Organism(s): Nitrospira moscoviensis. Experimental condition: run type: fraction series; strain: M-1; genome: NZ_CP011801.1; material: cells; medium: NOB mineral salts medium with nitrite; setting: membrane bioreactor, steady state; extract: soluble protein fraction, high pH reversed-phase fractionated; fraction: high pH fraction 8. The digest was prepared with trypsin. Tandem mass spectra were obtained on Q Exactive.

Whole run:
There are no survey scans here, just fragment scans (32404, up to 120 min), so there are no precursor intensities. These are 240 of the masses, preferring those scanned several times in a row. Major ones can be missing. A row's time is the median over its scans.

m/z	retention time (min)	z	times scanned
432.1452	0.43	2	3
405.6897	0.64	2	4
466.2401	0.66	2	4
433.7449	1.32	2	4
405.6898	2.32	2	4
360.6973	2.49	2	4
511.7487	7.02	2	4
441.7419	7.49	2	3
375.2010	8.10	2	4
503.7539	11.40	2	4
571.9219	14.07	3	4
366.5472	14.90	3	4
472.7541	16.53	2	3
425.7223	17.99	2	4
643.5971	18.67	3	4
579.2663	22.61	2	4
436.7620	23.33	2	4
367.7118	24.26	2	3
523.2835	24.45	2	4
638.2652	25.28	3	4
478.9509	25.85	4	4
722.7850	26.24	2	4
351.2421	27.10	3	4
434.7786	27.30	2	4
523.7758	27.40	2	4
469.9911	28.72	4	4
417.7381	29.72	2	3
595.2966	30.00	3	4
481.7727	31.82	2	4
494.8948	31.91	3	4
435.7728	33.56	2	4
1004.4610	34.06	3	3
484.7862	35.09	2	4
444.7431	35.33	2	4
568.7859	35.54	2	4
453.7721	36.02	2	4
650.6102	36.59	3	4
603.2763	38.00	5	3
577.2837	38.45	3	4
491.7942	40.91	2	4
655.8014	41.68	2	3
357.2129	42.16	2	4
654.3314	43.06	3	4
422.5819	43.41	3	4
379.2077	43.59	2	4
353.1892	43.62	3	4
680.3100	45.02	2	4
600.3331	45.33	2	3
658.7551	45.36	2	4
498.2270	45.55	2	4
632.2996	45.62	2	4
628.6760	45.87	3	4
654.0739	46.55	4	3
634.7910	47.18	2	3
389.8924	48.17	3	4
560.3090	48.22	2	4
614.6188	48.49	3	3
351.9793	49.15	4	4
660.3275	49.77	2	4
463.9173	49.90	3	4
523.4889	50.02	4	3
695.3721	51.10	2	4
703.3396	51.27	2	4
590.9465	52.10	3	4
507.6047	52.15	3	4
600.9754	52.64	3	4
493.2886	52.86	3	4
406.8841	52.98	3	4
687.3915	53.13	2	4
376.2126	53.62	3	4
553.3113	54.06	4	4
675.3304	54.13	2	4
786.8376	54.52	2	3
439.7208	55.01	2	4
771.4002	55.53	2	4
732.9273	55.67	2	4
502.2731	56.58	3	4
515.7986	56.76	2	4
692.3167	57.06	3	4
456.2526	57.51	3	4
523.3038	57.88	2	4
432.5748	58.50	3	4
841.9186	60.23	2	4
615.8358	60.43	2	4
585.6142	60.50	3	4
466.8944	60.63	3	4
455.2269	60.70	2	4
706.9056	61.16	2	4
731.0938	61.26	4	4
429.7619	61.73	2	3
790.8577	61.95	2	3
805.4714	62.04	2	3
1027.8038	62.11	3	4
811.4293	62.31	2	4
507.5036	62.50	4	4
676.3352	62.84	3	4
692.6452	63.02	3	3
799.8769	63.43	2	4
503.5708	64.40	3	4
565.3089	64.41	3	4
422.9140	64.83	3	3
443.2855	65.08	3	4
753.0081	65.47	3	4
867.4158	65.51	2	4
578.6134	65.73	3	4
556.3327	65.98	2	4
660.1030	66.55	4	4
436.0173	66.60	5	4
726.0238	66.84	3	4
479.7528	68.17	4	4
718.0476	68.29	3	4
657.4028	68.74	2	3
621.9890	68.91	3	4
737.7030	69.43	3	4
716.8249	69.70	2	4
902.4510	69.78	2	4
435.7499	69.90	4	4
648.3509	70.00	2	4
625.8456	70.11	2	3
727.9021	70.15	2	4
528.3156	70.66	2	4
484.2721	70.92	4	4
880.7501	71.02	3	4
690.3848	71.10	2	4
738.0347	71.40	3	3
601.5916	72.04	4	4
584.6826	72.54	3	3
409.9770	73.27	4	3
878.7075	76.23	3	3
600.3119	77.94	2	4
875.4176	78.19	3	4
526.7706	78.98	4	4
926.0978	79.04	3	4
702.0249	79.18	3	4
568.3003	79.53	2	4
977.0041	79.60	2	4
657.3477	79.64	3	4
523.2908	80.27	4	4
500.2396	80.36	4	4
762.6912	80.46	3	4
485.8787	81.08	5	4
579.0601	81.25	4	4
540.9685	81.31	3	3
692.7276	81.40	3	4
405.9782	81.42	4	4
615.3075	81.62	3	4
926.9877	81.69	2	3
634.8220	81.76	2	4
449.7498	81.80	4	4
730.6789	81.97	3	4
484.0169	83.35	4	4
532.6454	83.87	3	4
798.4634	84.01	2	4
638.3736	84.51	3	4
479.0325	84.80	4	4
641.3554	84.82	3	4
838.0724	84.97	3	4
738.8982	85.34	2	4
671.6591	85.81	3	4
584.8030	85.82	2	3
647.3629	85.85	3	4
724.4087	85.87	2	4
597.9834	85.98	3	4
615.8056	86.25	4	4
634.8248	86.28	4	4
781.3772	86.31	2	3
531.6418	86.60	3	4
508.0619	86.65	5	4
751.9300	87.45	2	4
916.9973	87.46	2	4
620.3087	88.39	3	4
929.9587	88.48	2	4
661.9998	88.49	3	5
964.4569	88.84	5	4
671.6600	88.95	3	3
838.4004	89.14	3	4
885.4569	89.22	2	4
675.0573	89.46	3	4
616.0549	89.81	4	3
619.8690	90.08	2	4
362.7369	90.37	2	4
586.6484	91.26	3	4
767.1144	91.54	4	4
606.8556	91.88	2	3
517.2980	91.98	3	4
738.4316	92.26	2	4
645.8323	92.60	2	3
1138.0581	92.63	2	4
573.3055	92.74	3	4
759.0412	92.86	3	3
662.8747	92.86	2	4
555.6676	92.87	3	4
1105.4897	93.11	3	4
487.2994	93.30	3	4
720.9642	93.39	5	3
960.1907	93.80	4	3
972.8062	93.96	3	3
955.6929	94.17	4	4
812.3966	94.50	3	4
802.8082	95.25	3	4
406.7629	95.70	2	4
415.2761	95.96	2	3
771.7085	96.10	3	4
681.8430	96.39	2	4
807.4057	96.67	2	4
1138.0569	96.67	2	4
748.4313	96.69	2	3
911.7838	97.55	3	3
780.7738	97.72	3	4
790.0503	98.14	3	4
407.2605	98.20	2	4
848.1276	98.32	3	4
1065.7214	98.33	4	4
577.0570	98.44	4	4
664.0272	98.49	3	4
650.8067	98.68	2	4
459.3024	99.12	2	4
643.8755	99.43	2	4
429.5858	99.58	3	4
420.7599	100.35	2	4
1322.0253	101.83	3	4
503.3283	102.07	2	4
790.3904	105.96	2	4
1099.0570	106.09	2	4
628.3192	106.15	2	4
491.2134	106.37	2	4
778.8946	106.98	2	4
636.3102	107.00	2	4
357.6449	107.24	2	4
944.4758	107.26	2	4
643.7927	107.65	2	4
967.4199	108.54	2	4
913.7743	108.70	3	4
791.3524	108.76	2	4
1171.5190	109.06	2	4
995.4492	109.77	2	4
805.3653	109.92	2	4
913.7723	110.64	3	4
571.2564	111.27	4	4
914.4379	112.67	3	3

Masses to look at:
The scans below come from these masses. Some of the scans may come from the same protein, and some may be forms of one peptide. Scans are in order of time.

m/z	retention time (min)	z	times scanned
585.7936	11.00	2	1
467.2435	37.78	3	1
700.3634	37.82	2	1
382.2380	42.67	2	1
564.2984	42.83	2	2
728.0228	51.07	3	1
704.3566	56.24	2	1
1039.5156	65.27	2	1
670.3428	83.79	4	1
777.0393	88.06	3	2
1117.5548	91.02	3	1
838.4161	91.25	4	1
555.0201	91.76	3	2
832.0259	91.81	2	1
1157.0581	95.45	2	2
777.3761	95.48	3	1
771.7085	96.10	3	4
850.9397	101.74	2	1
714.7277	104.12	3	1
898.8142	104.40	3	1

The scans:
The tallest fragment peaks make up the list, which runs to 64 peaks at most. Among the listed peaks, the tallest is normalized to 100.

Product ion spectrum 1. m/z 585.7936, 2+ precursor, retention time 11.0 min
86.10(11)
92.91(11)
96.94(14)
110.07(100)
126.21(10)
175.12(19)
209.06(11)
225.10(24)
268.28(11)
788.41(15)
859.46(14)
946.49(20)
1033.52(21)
Proposed peptide: HSSAGAAETLAR
ID confidence: strong, 90%
Explained peaks: 175.12 y(1), 859.46 y(9), 946.49 y(10), 1033.52 y(11), 225.10 b(2), 86.10 imm. L/I, 110.07 imm. H

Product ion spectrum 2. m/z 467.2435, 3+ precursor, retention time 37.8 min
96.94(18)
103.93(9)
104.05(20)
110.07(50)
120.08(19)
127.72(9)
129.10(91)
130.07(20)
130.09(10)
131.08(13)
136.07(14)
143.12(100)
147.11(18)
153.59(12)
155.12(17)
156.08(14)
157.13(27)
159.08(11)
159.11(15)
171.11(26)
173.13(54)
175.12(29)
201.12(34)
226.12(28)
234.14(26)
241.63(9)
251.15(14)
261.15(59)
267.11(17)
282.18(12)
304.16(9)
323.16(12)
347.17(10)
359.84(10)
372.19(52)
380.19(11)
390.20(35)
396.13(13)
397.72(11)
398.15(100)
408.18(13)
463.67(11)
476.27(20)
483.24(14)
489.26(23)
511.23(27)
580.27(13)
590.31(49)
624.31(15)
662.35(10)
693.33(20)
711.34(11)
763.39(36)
Proposed peptide: MEHIISVTVENK
ID confidence: very strong, 99%
Explained peaks: 147.11 y(1), 261.15 y(2), 131.08 y(2) 2+, 390.20 y(3), 489.26 y(4), 590.31 y(5), 398.15 b(3), 511.23 b(4), 624.31 b(5), 711.34 b(6), 129.10 y(1)-H2O, 130.09 y(1)-NH3, 372.19 y(3)-H2O, 380.19 y(7)-NH3 2+, 693.33 b(6)-H2O, 347.17 b(6)-H2O 2+, 483.24 a(4), 104.05 imm. M, 110.07 imm. H

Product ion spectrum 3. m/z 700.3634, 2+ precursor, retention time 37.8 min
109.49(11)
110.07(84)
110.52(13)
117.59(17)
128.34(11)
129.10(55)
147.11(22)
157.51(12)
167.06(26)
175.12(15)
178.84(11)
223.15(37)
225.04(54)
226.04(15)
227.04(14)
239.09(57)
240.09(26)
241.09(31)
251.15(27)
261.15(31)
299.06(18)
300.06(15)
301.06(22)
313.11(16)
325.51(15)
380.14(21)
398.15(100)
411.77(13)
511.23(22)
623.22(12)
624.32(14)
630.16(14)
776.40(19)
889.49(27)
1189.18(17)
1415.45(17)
Same neutral mass as scan 2, in a different charge state and at about the same time. The peaks in common include that scan's b(3), b(4), b(5), y(1) and y(2).
Proposed peptide: MEHIISVTVENK
ID confidence: strong, 90%
Explained peaks: 147.11 y(1), 261.15 y(2), 776.40 y(7), 889.49 y(8), 398.15 b(3), 511.23 b(4), 624.32 b(5), 129.10 y(1)-H2O, 380.14 b(3)-H2O, 110.07 imm. H

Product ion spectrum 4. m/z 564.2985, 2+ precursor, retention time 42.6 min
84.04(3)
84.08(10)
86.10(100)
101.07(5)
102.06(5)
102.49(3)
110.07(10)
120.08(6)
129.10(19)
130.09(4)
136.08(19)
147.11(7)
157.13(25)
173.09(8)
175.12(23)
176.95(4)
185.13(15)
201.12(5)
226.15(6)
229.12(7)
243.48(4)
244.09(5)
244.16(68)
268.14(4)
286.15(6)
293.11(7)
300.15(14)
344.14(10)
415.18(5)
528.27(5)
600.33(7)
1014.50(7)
Proposed peptide: IADLDIQDPK
ID confidence: very strong, 99%
Explained peaks: 147.11 y(1), 244.16 y(2), 600.33 y(5), 1014.50 y(9), 185.13 b(2), 300.15 b(3), 528.27 b(5), 129.10 y(1)-H2O, 130.09 y(1)-NH3, 226.15 y(2)-H2O, 157.13 a(2), 201.12 internal DL-CO, 229.12 internal DL, 244.09 internal QD, 344.14 internal DLD, 415.18 internal ADLD, 84.04 imm. Q-NH3, 84.08 imm. K-NH3, 86.10 imm. L/I, 101.07 imm. Q

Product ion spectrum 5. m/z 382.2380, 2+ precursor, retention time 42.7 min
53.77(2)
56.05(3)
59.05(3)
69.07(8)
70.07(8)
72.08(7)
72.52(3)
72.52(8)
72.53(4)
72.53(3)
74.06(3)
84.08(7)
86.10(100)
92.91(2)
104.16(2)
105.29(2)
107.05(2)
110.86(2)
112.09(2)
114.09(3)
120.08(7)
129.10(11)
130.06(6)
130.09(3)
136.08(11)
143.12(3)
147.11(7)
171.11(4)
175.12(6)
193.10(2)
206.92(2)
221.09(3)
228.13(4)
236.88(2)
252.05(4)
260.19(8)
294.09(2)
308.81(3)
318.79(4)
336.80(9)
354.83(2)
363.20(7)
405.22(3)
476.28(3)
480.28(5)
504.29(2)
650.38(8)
Proposed peptide: IGLGYLK
ID confidence: very strong, 99%
Explained peaks: 147.11 y(1), 260.19 y(2), 480.28 y(4), 650.38 y(6), 171.11 b(2), 504.29 b(5), 129.10 y(1)-H2O, 130.09 y(1)-NH3, 143.12 a(2), 476.28 a(5), 193.10 internal GY-CO, 221.09 internal GY, 228.13 internal GLG, 84.08 imm. K-NH3, 86.10 imm. L/I, 136.08 imm. Y

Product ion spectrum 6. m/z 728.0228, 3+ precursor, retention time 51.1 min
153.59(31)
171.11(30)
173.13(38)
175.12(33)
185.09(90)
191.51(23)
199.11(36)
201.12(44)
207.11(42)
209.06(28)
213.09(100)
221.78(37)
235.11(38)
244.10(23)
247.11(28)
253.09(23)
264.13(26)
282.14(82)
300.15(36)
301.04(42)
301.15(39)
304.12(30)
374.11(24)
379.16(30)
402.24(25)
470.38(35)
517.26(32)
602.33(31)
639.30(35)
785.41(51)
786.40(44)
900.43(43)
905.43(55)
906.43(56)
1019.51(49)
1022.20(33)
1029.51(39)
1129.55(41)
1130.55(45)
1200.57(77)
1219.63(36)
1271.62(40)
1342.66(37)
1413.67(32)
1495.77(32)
Proposed peptide: PDPTTVSAAAAATQDSHDSVLK
ID confidence: strong, 90%
Explained peaks: 785.41 y(7), 900.43 y(8), 1129.55 y(10), 1200.57 y(11), 1271.62 y(12), 1342.66 y(13), 1413.67 y(14), 213.09 b(2), 185.09 a(2), 282.14 a(3), 300.15 internal PTT, 301.15 internal ATQ, 1130.55 y(10) iso1

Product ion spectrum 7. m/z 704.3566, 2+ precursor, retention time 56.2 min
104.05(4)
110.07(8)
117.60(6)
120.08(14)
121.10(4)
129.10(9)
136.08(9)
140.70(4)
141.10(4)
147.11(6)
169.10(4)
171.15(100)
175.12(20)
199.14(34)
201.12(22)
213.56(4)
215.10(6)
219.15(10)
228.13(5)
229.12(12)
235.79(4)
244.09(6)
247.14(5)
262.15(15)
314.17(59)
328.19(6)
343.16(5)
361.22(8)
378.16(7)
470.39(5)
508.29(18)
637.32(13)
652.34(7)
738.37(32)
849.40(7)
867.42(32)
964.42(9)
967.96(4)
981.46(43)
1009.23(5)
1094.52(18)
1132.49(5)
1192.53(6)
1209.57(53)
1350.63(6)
Proposed peptide: VVDLNETEFVSR
ID confidence: very strong, 99%
Explained peaks: 175.12 y(1), 262.15 y(2), 361.22 y(3), 508.29 y(4), 637.32 y(5), 738.37 y(6), 867.42 y(7), 981.46 y(8), 1209.57 y(10), 199.14 b(2), 314.17 b(3), 849.40 y(7)-H2O, 964.42 y(8)-NH3, 1192.53 y(10)-NH3, 171.15 a(2), 201.12 internal DL-CO, 215.10 internal VD, 219.15 internal FV-CO, 228.13 internal LN, 229.12 internal DL, 244.09 internal NE, 247.14 internal FV, 378.16 internal TEF, 120.08 imm. F

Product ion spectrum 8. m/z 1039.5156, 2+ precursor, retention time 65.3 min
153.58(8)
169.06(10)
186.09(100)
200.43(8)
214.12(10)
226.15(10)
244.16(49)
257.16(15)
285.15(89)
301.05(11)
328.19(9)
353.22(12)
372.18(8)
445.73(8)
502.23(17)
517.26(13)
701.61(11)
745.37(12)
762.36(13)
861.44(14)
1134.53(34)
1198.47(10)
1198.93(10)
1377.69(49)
Proposed peptide: ANVIDSTPGTYTIEVTGDPK
ID confidence: strong, 90%
Explained peaks: 244.16 y(2), 517.26 y(5), 745.37 y(7), 1377.69 y(13), 186.09 b(2), 285.15 b(3), 226.15 y(2)-H2O, 169.06 b(2)-NH3, 257.16 a(3), 214.12 internal NV, 328.19 internal VID

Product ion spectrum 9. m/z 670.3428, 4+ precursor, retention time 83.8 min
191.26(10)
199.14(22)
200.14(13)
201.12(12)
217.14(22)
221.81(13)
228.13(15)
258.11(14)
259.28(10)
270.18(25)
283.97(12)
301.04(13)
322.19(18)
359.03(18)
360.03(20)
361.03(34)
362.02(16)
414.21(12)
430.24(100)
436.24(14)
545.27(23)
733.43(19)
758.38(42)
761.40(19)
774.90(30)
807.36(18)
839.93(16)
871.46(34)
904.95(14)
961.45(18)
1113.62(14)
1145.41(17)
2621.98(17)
Proposed peptide: not identified
Part of the spectrum fits: VVAVGDQVEAAVLNVDPASR/3 at m/z 670.36, with 199.14 b(2), 270.18 b(3), 430.24 y(4), 545.27 y(5), 758.38 y(7), 871.46 y(8)

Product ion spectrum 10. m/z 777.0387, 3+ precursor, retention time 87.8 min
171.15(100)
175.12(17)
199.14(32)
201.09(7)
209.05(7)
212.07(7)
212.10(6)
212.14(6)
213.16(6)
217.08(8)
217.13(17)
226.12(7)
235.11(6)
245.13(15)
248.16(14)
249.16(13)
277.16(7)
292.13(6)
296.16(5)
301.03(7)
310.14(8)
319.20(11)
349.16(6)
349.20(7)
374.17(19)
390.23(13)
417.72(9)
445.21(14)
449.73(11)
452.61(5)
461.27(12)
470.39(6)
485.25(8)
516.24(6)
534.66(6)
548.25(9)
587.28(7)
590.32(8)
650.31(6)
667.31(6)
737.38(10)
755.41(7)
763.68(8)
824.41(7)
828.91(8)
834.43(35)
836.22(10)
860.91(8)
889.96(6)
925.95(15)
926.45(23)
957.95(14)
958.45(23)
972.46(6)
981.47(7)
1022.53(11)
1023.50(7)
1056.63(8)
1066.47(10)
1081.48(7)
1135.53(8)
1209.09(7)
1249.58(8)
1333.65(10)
Proposed peptide: VVSEPPHWMVM[Oxidation]WPFEAAATK
ID confidence: weak, 55%
Other candidates: VVSEPPHWM[Oxidation]VMWPFEAAATK - weak, 45%
Too few site-determining ions to place the modification firmly.
Explained peaks under the best match: 248.16 y(2), 319.20 y(3), 390.23 y(4), 461.27 y(5), 590.32 y(6), 737.38 y(7), 834.43 y(8), 417.72 y(8) 2+, 860.91 y(14) 2+, 957.95 y(16) 2+, 199.14 b(2), 1249.58 y(11)-NH3, 828.91 y(14)-CH4SO 2+, 925.95 y(16)-CH4SO 2+, 171.15 a(2), 374.17 internal PFE, 445.21 internal PFEA, 516.24 internal PFEAA, 587.28 internal PFEAAA, 926.45 y(16)-CH4SO 2+ iso1, 958.45 y(16) 2+ iso1

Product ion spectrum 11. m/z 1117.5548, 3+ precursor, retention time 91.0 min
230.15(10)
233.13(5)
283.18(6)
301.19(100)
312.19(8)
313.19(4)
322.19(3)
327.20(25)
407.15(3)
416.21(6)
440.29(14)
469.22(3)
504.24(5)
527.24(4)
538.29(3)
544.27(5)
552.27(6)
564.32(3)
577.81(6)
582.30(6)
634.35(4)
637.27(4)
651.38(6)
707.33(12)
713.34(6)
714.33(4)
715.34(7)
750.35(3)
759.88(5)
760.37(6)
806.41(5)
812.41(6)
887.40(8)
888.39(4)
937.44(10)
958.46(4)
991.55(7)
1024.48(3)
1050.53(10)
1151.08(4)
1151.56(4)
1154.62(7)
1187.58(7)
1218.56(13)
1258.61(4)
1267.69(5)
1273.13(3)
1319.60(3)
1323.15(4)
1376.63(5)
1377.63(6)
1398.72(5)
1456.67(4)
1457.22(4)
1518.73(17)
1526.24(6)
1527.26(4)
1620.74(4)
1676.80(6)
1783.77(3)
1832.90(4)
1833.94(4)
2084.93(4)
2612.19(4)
Proposed peptide: LPTKPNPSGVYIMFEGTPYAHLMVYQDPGK
ID confidence: very strong, 99%
Explained peaks: 301.19 y(3), 416.21 y(4), 544.27 y(5), 707.33 y(6), 806.41 y(7), 937.44 y(8), 469.22 y(8) 2+, 1050.53 y(9), 1187.58 y(10), 1258.61 y(11), 1518.73 y(13), 759.88 y(13) 2+, 1676.80 y(15), 312.19 b(3), 440.29 b(4), 651.38 b(6), 991.55 b(10), 1154.62 b(11), 577.81 b(11) 2+, 1267.69 b(12), 634.35 b(12) 2+, 1398.72 b(13), 1832.90 b(17), 1151.08 b(21) 2+, 1273.13 b(23) 2+, 283.18 y(3)-H2O, 527.24 y(5)-NH3, 230.15 internal TK, 322.19 internal AHL, 327.20 internal PTK, 407.15 internal YQD, 504.24 internal PSGVY, 538.29 internal PTKPN, 552.27 internal PNPSGV, 582.30 internal PYAHL, 713.34 internal PYAHLM, 760.37 y(13) 2+ iso1

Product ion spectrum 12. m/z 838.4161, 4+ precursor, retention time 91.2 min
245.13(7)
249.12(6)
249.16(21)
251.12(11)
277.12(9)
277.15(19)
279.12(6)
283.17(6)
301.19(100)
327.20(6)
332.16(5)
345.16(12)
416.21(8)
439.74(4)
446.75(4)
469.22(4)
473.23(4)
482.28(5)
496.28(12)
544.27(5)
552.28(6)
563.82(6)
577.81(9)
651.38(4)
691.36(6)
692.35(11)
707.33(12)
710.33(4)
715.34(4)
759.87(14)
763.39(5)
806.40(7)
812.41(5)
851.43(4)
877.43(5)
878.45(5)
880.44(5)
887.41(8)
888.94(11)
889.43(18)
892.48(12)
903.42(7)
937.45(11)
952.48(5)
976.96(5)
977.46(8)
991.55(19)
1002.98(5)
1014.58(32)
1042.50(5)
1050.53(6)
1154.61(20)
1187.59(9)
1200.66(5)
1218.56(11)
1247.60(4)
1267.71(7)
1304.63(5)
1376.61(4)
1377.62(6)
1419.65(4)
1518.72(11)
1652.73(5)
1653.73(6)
The same neutral mass as scan 11, at another charge and at about the same time. Recurring here: that scan's y(6), y(7), y(8), y(8) 2+, y(9), y(10), y(13) and y(13) 2+.
Proposed peptide: LPTKPNPSGVYIMFEGTPYAHLMVYQDPGK
ID confidence: very strong, 99%
Explained peaks: 301.19 y(3), 416.21 y(4), 544.27 y(5), 707.33 y(6), 806.40 y(7), 937.45 y(8), 469.22 y(8) 2+, 1050.53 y(9), 1187.59 y(10), 1518.72 y(13), 759.87 y(13) 2+, 903.42 y(16) 2+, 976.96 y(17) 2+, 1042.50 y(18) 2+, 651.38 b(6), 892.48 b(9), 446.75 b(9) 2+, 991.55 b(10), 496.28 b(10) 2+, 1154.61 b(11), 577.81 b(11) 2+, 1267.71 b(12), 283.17 y(3)-H2O, 691.36 b(13)-NH3 2+, 245.13 internal IM, 249.12 internal FE-CO, 249.16 internal YI-CO, 251.12 internal MF-CO, 277.12 internal FE, 277.15 internal YI, 279.12 internal MF, 327.20 internal PTK, 332.16 internal PYA, 977.46 y(17) 2+ iso1

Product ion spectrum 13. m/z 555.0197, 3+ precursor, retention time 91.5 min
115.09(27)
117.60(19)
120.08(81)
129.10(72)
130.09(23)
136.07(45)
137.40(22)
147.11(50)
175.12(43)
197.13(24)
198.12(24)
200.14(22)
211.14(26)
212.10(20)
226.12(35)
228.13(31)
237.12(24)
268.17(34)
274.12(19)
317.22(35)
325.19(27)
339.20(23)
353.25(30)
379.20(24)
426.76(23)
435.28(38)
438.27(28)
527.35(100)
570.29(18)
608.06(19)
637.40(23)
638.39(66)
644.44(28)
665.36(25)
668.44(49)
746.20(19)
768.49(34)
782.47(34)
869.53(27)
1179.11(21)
Proposed peptide: KIEAIINLLQPLGIK
ID confidence: strong, 90%
Explained peaks: 147.11 y(1), 317.22 y(3), 527.35 y(5), 768.49 y(7), 668.44 b(6), 782.47 b(7), 129.10 y(1)-H2O, 130.09 y(1)-NH3, 638.39 y(6)-NH3, 268.17 internal PLG, 339.20 internal LQP

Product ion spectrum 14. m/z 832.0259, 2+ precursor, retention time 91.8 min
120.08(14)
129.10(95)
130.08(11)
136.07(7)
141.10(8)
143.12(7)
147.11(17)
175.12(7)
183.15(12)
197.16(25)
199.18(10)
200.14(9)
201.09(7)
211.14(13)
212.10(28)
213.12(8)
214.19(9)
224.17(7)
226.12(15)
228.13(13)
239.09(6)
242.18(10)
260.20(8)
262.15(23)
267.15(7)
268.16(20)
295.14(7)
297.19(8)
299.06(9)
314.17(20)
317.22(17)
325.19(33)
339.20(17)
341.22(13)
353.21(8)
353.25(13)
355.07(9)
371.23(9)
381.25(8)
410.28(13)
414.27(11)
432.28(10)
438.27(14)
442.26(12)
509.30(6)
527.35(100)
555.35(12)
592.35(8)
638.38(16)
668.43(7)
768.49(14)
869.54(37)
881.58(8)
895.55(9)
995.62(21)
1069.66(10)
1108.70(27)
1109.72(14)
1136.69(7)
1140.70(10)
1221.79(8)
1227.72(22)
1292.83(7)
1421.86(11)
Same neutral mass as scan 13, in a different charge state and at about the same time. Shared peaks include scan 13's b(6), y(1), y(3), y(5) and y(7).
Proposed peptide: KIEAIINLLQPLGIK
ID confidence: very strong, 99%
Explained peaks: 147.11 y(1), 260.20 y(2), 317.22 y(3), 527.35 y(5), 768.49 y(7), 881.58 y(8), 995.62 y(9), 1108.70 y(10), 1221.79 y(11), 1292.83 y(12), 1421.86 y(13), 242.18 b(2), 371.23 b(3), 442.26 b(4), 555.35 b(5), 668.43 b(6), 895.55 b(8), 1136.69 b(10), 129.10 y(1)-H2O, 130.08 y(1)-NH3, 638.38 y(6)-NH3, 224.17 b(2)-H2O, 353.21 b(3)-H2O, 214.19 a(2), 414.27 a(4), 268.16 internal PLG, 314.17 internal IEA, 339.20 internal LQP, 341.22 internal IIN, 381.25 internal PLGI
Likely also present: LPNISASIPQLVATIK/2 at m/z 833.00, with 211.14 b(2), 325.19 b(3), 432.28 y(4), 438.27 b(4), 869.54 y(8), 1069.66 y(10), 1140.70 y(11), 1227.72 y(12)

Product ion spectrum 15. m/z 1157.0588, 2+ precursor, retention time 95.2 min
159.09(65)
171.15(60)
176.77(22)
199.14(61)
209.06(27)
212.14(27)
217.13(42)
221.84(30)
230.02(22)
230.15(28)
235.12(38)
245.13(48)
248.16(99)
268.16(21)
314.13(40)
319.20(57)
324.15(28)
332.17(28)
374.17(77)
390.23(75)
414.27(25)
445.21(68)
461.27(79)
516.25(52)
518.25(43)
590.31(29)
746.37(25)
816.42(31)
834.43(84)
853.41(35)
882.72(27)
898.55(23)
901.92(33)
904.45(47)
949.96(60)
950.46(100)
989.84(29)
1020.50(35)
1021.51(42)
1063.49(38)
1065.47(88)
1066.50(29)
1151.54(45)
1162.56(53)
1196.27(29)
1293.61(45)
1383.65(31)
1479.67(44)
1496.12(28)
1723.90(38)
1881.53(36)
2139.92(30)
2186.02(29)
Proposed peptide: VVSEPPHWMVMWPFEAAATK
ID confidence: very strong, 99%
Explained peaks: 248.16 y(2), 319.20 y(3), 390.23 y(4), 461.27 y(5), 590.31 y(6), 834.43 y(8), 1020.50 y(9), 1151.54 y(10), 949.96 y(16) 2+, 199.14 b(2), 746.37 b(7), 1063.49 b(9), 1162.56 b(10), 1293.61 b(11), 1479.67 b(12), 230.15 y(2)-H2O, 816.42 y(8)-H2O, 268.16 b(3)-H2O, 853.41 b(14)-H2O 2+, 171.15 a(2), 217.13 internal PF-CO, 235.12 internal PH, 245.13 internal PF, 314.13 internal SEP, 324.15 internal HW, 332.17 internal PPH, 374.17 internal PFE, 445.21 internal PFEA, 516.25 internal PFEAA, 518.25 internal PPHW, 159.09 imm. W, 950.46 y(16) 2+ iso1, 1021.51 y(9) iso1

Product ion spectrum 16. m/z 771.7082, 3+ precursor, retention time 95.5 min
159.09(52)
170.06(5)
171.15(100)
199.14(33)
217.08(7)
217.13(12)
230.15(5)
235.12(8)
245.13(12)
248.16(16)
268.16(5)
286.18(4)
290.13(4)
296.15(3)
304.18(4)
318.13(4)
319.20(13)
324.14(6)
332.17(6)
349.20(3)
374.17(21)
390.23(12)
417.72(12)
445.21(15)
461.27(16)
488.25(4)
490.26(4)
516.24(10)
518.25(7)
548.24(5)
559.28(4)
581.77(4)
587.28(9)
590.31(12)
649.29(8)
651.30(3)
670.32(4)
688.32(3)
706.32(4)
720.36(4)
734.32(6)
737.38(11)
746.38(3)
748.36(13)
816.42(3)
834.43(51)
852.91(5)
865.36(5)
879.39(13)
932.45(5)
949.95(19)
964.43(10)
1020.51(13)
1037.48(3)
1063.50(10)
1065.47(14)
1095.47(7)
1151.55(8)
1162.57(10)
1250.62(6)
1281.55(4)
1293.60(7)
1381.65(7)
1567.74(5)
The same neutral mass as scan 15, at another charge and at about the same time. The peaks in common include that scan's y(3), y(4), y(5), y(6), y(8), y(9), y(10) and y(16) 2+.
Proposed peptide: VVSEPPHWMVMWPFEAAATK
ID confidence: very strong, 99%
Explained peaks: 248.16 y(2), 319.20 y(3), 390.23 y(4), 461.27 y(5), 590.31 y(6), 737.38 y(7), 834.43 y(8), 417.72 y(8) 2+, 1020.51 y(9), 1151.55 y(10), 1250.62 y(11), 1381.65 y(12), 1567.74 y(13), 852.91 y(14) 2+, 949.95 y(16) 2+, 199.14 b(2), 286.18 b(3), 746.38 b(7), 932.45 b(8), 1063.50 b(9), 1162.57 b(10), 1293.60 b(11), 230.15 y(2)-H2O, 720.36 y(7)-NH3, 816.42 y(8)-H2O, 268.16 b(3)-H2O, 171.15 a(2), 217.08 internal SE, 217.13 internal PF-CO, 235.12 internal PH, 245.13 internal PF, 290.13 internal WM-CO, 296.15 internal HW-CO, 318.13 internal WM, 324.14 internal HW, 332.17 internal PPH, 374.17 internal PFE, 445.21 internal PFEA, 516.24 internal PFEAA, 518.25 internal PPHW, 587.28 internal PFEAAA, 649.29 internal PPHWM, 651.30 internal PHWMV, 748.36 internal PPHWMV, 159.09 imm. W

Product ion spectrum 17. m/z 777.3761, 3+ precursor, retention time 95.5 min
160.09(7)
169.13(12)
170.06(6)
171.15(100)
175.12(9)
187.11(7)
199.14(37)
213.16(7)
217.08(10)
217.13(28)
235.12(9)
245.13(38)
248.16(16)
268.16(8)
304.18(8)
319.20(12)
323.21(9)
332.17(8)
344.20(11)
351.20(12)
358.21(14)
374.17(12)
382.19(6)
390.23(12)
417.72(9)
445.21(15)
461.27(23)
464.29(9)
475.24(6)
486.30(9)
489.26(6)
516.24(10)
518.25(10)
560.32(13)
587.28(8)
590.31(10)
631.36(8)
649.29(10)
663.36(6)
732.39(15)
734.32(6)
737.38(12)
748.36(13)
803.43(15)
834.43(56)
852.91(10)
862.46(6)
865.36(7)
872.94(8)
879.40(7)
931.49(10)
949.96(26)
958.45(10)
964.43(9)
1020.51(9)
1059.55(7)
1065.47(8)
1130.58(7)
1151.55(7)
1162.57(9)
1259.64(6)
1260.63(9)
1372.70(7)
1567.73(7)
Proposed peptide: VVSEPPHWM[Oxidation]VMWPFEAAATK picked at isotope +1
ID confidence: weak, 55%
Other candidates: VVSEPPHWMVM[Oxidation]WPFEAAATK picked at isotope +1 - very weak, 35%
Too few site-determining ions to place the modification firmly.
Explained peaks under the best match: 248.16 y(2), 319.20 y(3), 390.23 y(4), 461.27 y(5), 590.31 y(6), 737.38 y(7), 834.43 y(8), 417.72 y(8) 2+, 1020.51 y(9), 1151.55 y(10), 199.14 b(2), 187.11 y(4)-NH3 2+, 268.16 b(3)-H2O, 171.15 a(2), 332.17 internal PPH, 374.17 internal PFE, 445.21 internal PFEA, 516.24 internal PFEAA, 518.25 internal PPHW

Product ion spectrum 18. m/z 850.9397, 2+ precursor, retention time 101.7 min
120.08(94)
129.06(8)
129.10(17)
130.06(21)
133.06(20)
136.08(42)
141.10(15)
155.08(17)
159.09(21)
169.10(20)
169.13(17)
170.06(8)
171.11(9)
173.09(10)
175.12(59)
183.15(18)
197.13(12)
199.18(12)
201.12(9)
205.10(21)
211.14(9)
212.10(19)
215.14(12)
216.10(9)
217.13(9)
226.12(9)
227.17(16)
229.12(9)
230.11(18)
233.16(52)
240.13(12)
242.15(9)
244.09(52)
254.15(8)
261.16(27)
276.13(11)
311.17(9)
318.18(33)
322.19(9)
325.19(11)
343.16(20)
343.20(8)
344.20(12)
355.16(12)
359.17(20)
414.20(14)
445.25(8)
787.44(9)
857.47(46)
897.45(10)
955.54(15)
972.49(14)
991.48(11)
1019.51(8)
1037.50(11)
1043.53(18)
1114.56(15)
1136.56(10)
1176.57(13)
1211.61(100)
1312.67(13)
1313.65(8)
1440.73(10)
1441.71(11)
Proposed peptide: LFGATPAADAFFVAFR
ID confidence: very strong, 99%
Explained peaks: 175.12 y(1), 322.19 y(2), 857.47 y(7), 972.49 y(8), 1043.53 y(9), 1114.56 y(10), 1211.61 y(11), 1312.67 y(12), 1440.73 y(14), 261.16 b(2), 318.18 b(3), 897.45 b(10)-H2O, 233.16 a(2), 129.06 internal GA, 141.10 internal PA-CO, 155.08 internal AT-H2O, 169.10 internal PA, 171.11 internal VA, 173.09 internal AT, 205.10 internal FG, 212.10 internal GAT-H2O, 230.11 internal GAT, 240.13 internal PAA, 276.13 internal FGA, 355.16 internal PAAD, 120.08 imm. F

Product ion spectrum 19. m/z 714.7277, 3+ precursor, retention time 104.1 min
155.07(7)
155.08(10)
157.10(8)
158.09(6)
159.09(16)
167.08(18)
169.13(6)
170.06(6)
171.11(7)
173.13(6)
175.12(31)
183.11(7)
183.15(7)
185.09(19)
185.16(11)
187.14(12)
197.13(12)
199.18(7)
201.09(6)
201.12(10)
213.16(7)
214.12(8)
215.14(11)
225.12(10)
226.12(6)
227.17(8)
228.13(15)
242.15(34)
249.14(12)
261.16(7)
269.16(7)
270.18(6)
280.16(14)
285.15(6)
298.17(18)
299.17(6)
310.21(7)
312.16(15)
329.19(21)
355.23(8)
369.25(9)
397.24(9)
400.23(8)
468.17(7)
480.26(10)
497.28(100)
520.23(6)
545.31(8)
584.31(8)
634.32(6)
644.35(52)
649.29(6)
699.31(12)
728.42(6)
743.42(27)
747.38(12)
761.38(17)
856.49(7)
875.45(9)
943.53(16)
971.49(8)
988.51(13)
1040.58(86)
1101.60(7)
Proposed peptide: LQISDFGINIPSLVFPAPGR picked at isotope +1
ID confidence: very strong, 99%
Explained peaks: 175.12 y(1), 329.19 y(3), 400.23 y(4), 497.28 y(5), 249.14 y(5) 2+, 644.35 y(6), 743.42 y(7), 856.49 y(8), 943.53 y(9), 1040.58 y(10), 242.15 b(2), 355.23 b(3), 761.38 b(7), 988.51 b(9), 1101.60 b(10), 158.09 y(1)-NH3, 312.16 y(3)-NH3, 480.26 y(5)-NH3, 225.12 b(2)-NH3, 971.49 b(9)-NH3, 155.08 internal PG, 157.10 internal PS-CO, 167.08 internal PS-H2O, 171.11 internal GI, 173.13 internal IS-CO, 183.11 internal IS-H2O, 185.09 internal PS, 185.16 internal LV-CO, 201.12 internal IS, 213.16 internal LV, 226.12 internal APG, 228.13 internal IN, 280.16 internal IPS-H2O, 285.15 internal GIN, 298.17 internal IPS, 397.24 internal PSLV

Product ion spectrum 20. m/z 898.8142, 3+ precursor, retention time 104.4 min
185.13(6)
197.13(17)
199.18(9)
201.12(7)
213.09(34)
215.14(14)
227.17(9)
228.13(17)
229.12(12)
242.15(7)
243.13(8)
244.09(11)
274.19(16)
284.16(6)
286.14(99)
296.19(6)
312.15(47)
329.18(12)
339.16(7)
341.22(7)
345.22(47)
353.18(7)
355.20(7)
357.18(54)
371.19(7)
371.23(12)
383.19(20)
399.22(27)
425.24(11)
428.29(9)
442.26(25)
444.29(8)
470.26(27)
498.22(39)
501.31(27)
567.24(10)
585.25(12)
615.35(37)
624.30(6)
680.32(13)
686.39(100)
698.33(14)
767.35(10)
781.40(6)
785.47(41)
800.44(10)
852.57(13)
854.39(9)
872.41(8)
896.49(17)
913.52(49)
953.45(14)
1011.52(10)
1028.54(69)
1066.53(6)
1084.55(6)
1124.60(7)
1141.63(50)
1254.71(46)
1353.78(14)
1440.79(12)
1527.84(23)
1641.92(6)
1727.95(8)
Proposed peptide: GVEIAPDVADSLSSVILDQVANGVAVR
ID confidence: very strong, 99%
Explained peaks: 274.19 y(2), 345.22 y(3), 444.29 y(4), 501.31 y(5), 615.35 y(6), 686.39 y(7), 785.47 y(8), 913.52 y(9), 1028.54 y(10), 1141.63 y(11), 1254.71 y(12), 1353.78 y(13), 1527.84 y(15), 1727.95 y(17), 286.14 b(3), 399.22 b(4), 470.26 b(5), 781.40 b(8), 896.49 y(9)-NH3, 1011.52 y(10)-NH3, 1124.60 y(11)-NH3, 371.23 a(4), 442.26 a(5), 185.13 internal IA, 199.18 internal IL-CO, 201.12 internal SL, 213.09 internal PD, 215.14 internal EI-CO, 227.17 internal IL, 228.13 internal QV, 229.12 internal VE, 243.13 internal EI, 244.09 internal DQ, 312.15 internal PDV, 357.18 internal LDQ, 383.19 internal APDV, 498.22 internal PDVAD

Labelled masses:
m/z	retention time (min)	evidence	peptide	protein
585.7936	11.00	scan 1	HSSAGAAETLAR	pyrB
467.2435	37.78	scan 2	MEHIISVTVENK	ilvH
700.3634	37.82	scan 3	MEHIISVTVENK	ilvH
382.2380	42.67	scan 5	IGLGYLK	Uncharacterized protein (A0A0K2GF44)
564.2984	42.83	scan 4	IADLDIQDPK	Uncharacterized protein (A0A0K2GF44)
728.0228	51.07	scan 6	PDPTTVSAAAAATQDSHDSVLK	mviN
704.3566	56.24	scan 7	VVDLNETEFVSR	ilvH
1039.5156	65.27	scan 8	ANVIDSTPGTYTIEVTGDPK	ilvH
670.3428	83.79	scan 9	not assigned	-
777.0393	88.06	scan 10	VVSEPPHWMVM[Oxidation]WPFEAAATK (site uncertain)	Lipoprotein (A0A0K2GBS1)
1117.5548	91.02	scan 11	LPTKPNPSGVYIMFEGTPYAHLMVYQDPGK	Lipoprotein (A0A0K2GBS1)
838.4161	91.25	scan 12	LPTKPNPSGVYIMFEGTPYAHLMVYQDPGK	Lipoprotein (A0A0K2GBS1)
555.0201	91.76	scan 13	KIEAIINLLQPLGIK	ilvH
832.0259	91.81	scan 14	KIEAIINLLQPLGIK	ilvH
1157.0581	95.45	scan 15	VVSEPPHWMVMWPFEAAATK	Lipoprotein (A0A0K2GBS1)
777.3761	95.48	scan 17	VVSEPPHWM[Oxidation]VMWPFEAAATK picked at isotope +1 (site uncertain)	Lipoprotein (A0A0K2GBS1)
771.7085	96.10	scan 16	VVSEPPHWMVMWPFEAAATK	Lipoprotein (A0A0K2GBS1)
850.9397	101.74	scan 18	LFGATPAADAFFVAFR	mviN
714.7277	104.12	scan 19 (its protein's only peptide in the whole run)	LQISDFGINIPSLVFPAPGR picked at isotope +1	Uncharacterized protein (A0A0K2GIB2) (rests on one peptide)
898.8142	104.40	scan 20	GVEIAPDVADSLSSVILDQVANGVAVR	pyrB

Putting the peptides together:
- Scans 1 and 20: 2 peptides of Aspartate carbamoyltransferase (pyrB, A0A0K2GFI1). These scans cover residues 109-120 and 269-295 of its 306 residues.
- Scans 2, 3, 7, 8, 13 and 14: 4 peptides of Acetolactate synthase small subunit (ilvH, A0A0K2G8V2). These scans cover residues 1-12, 73-84 and 110-144 of its 172 residues.
- Scans 4 and 5: 2 peptides of Uncharacterized protein (NITMOv2_3179, A0A0K2GF44). These scans cover residues 13-22 and 45-51 of its 56 residues.
- Scans 6 and 18: 2 peptides of Probable lipid II flippase MurJ (mviN, A0A0K2GJ81). These scans cover residues 2-23 and 49-64 of its 538 residues.
- Scans 10, 11, 12, 15, 16 and 17: 2 peptides of Lipoprotein (NITMOv2_1899, A0A0K2GBS1). These scans cover residues 148-197 of its 199 residues.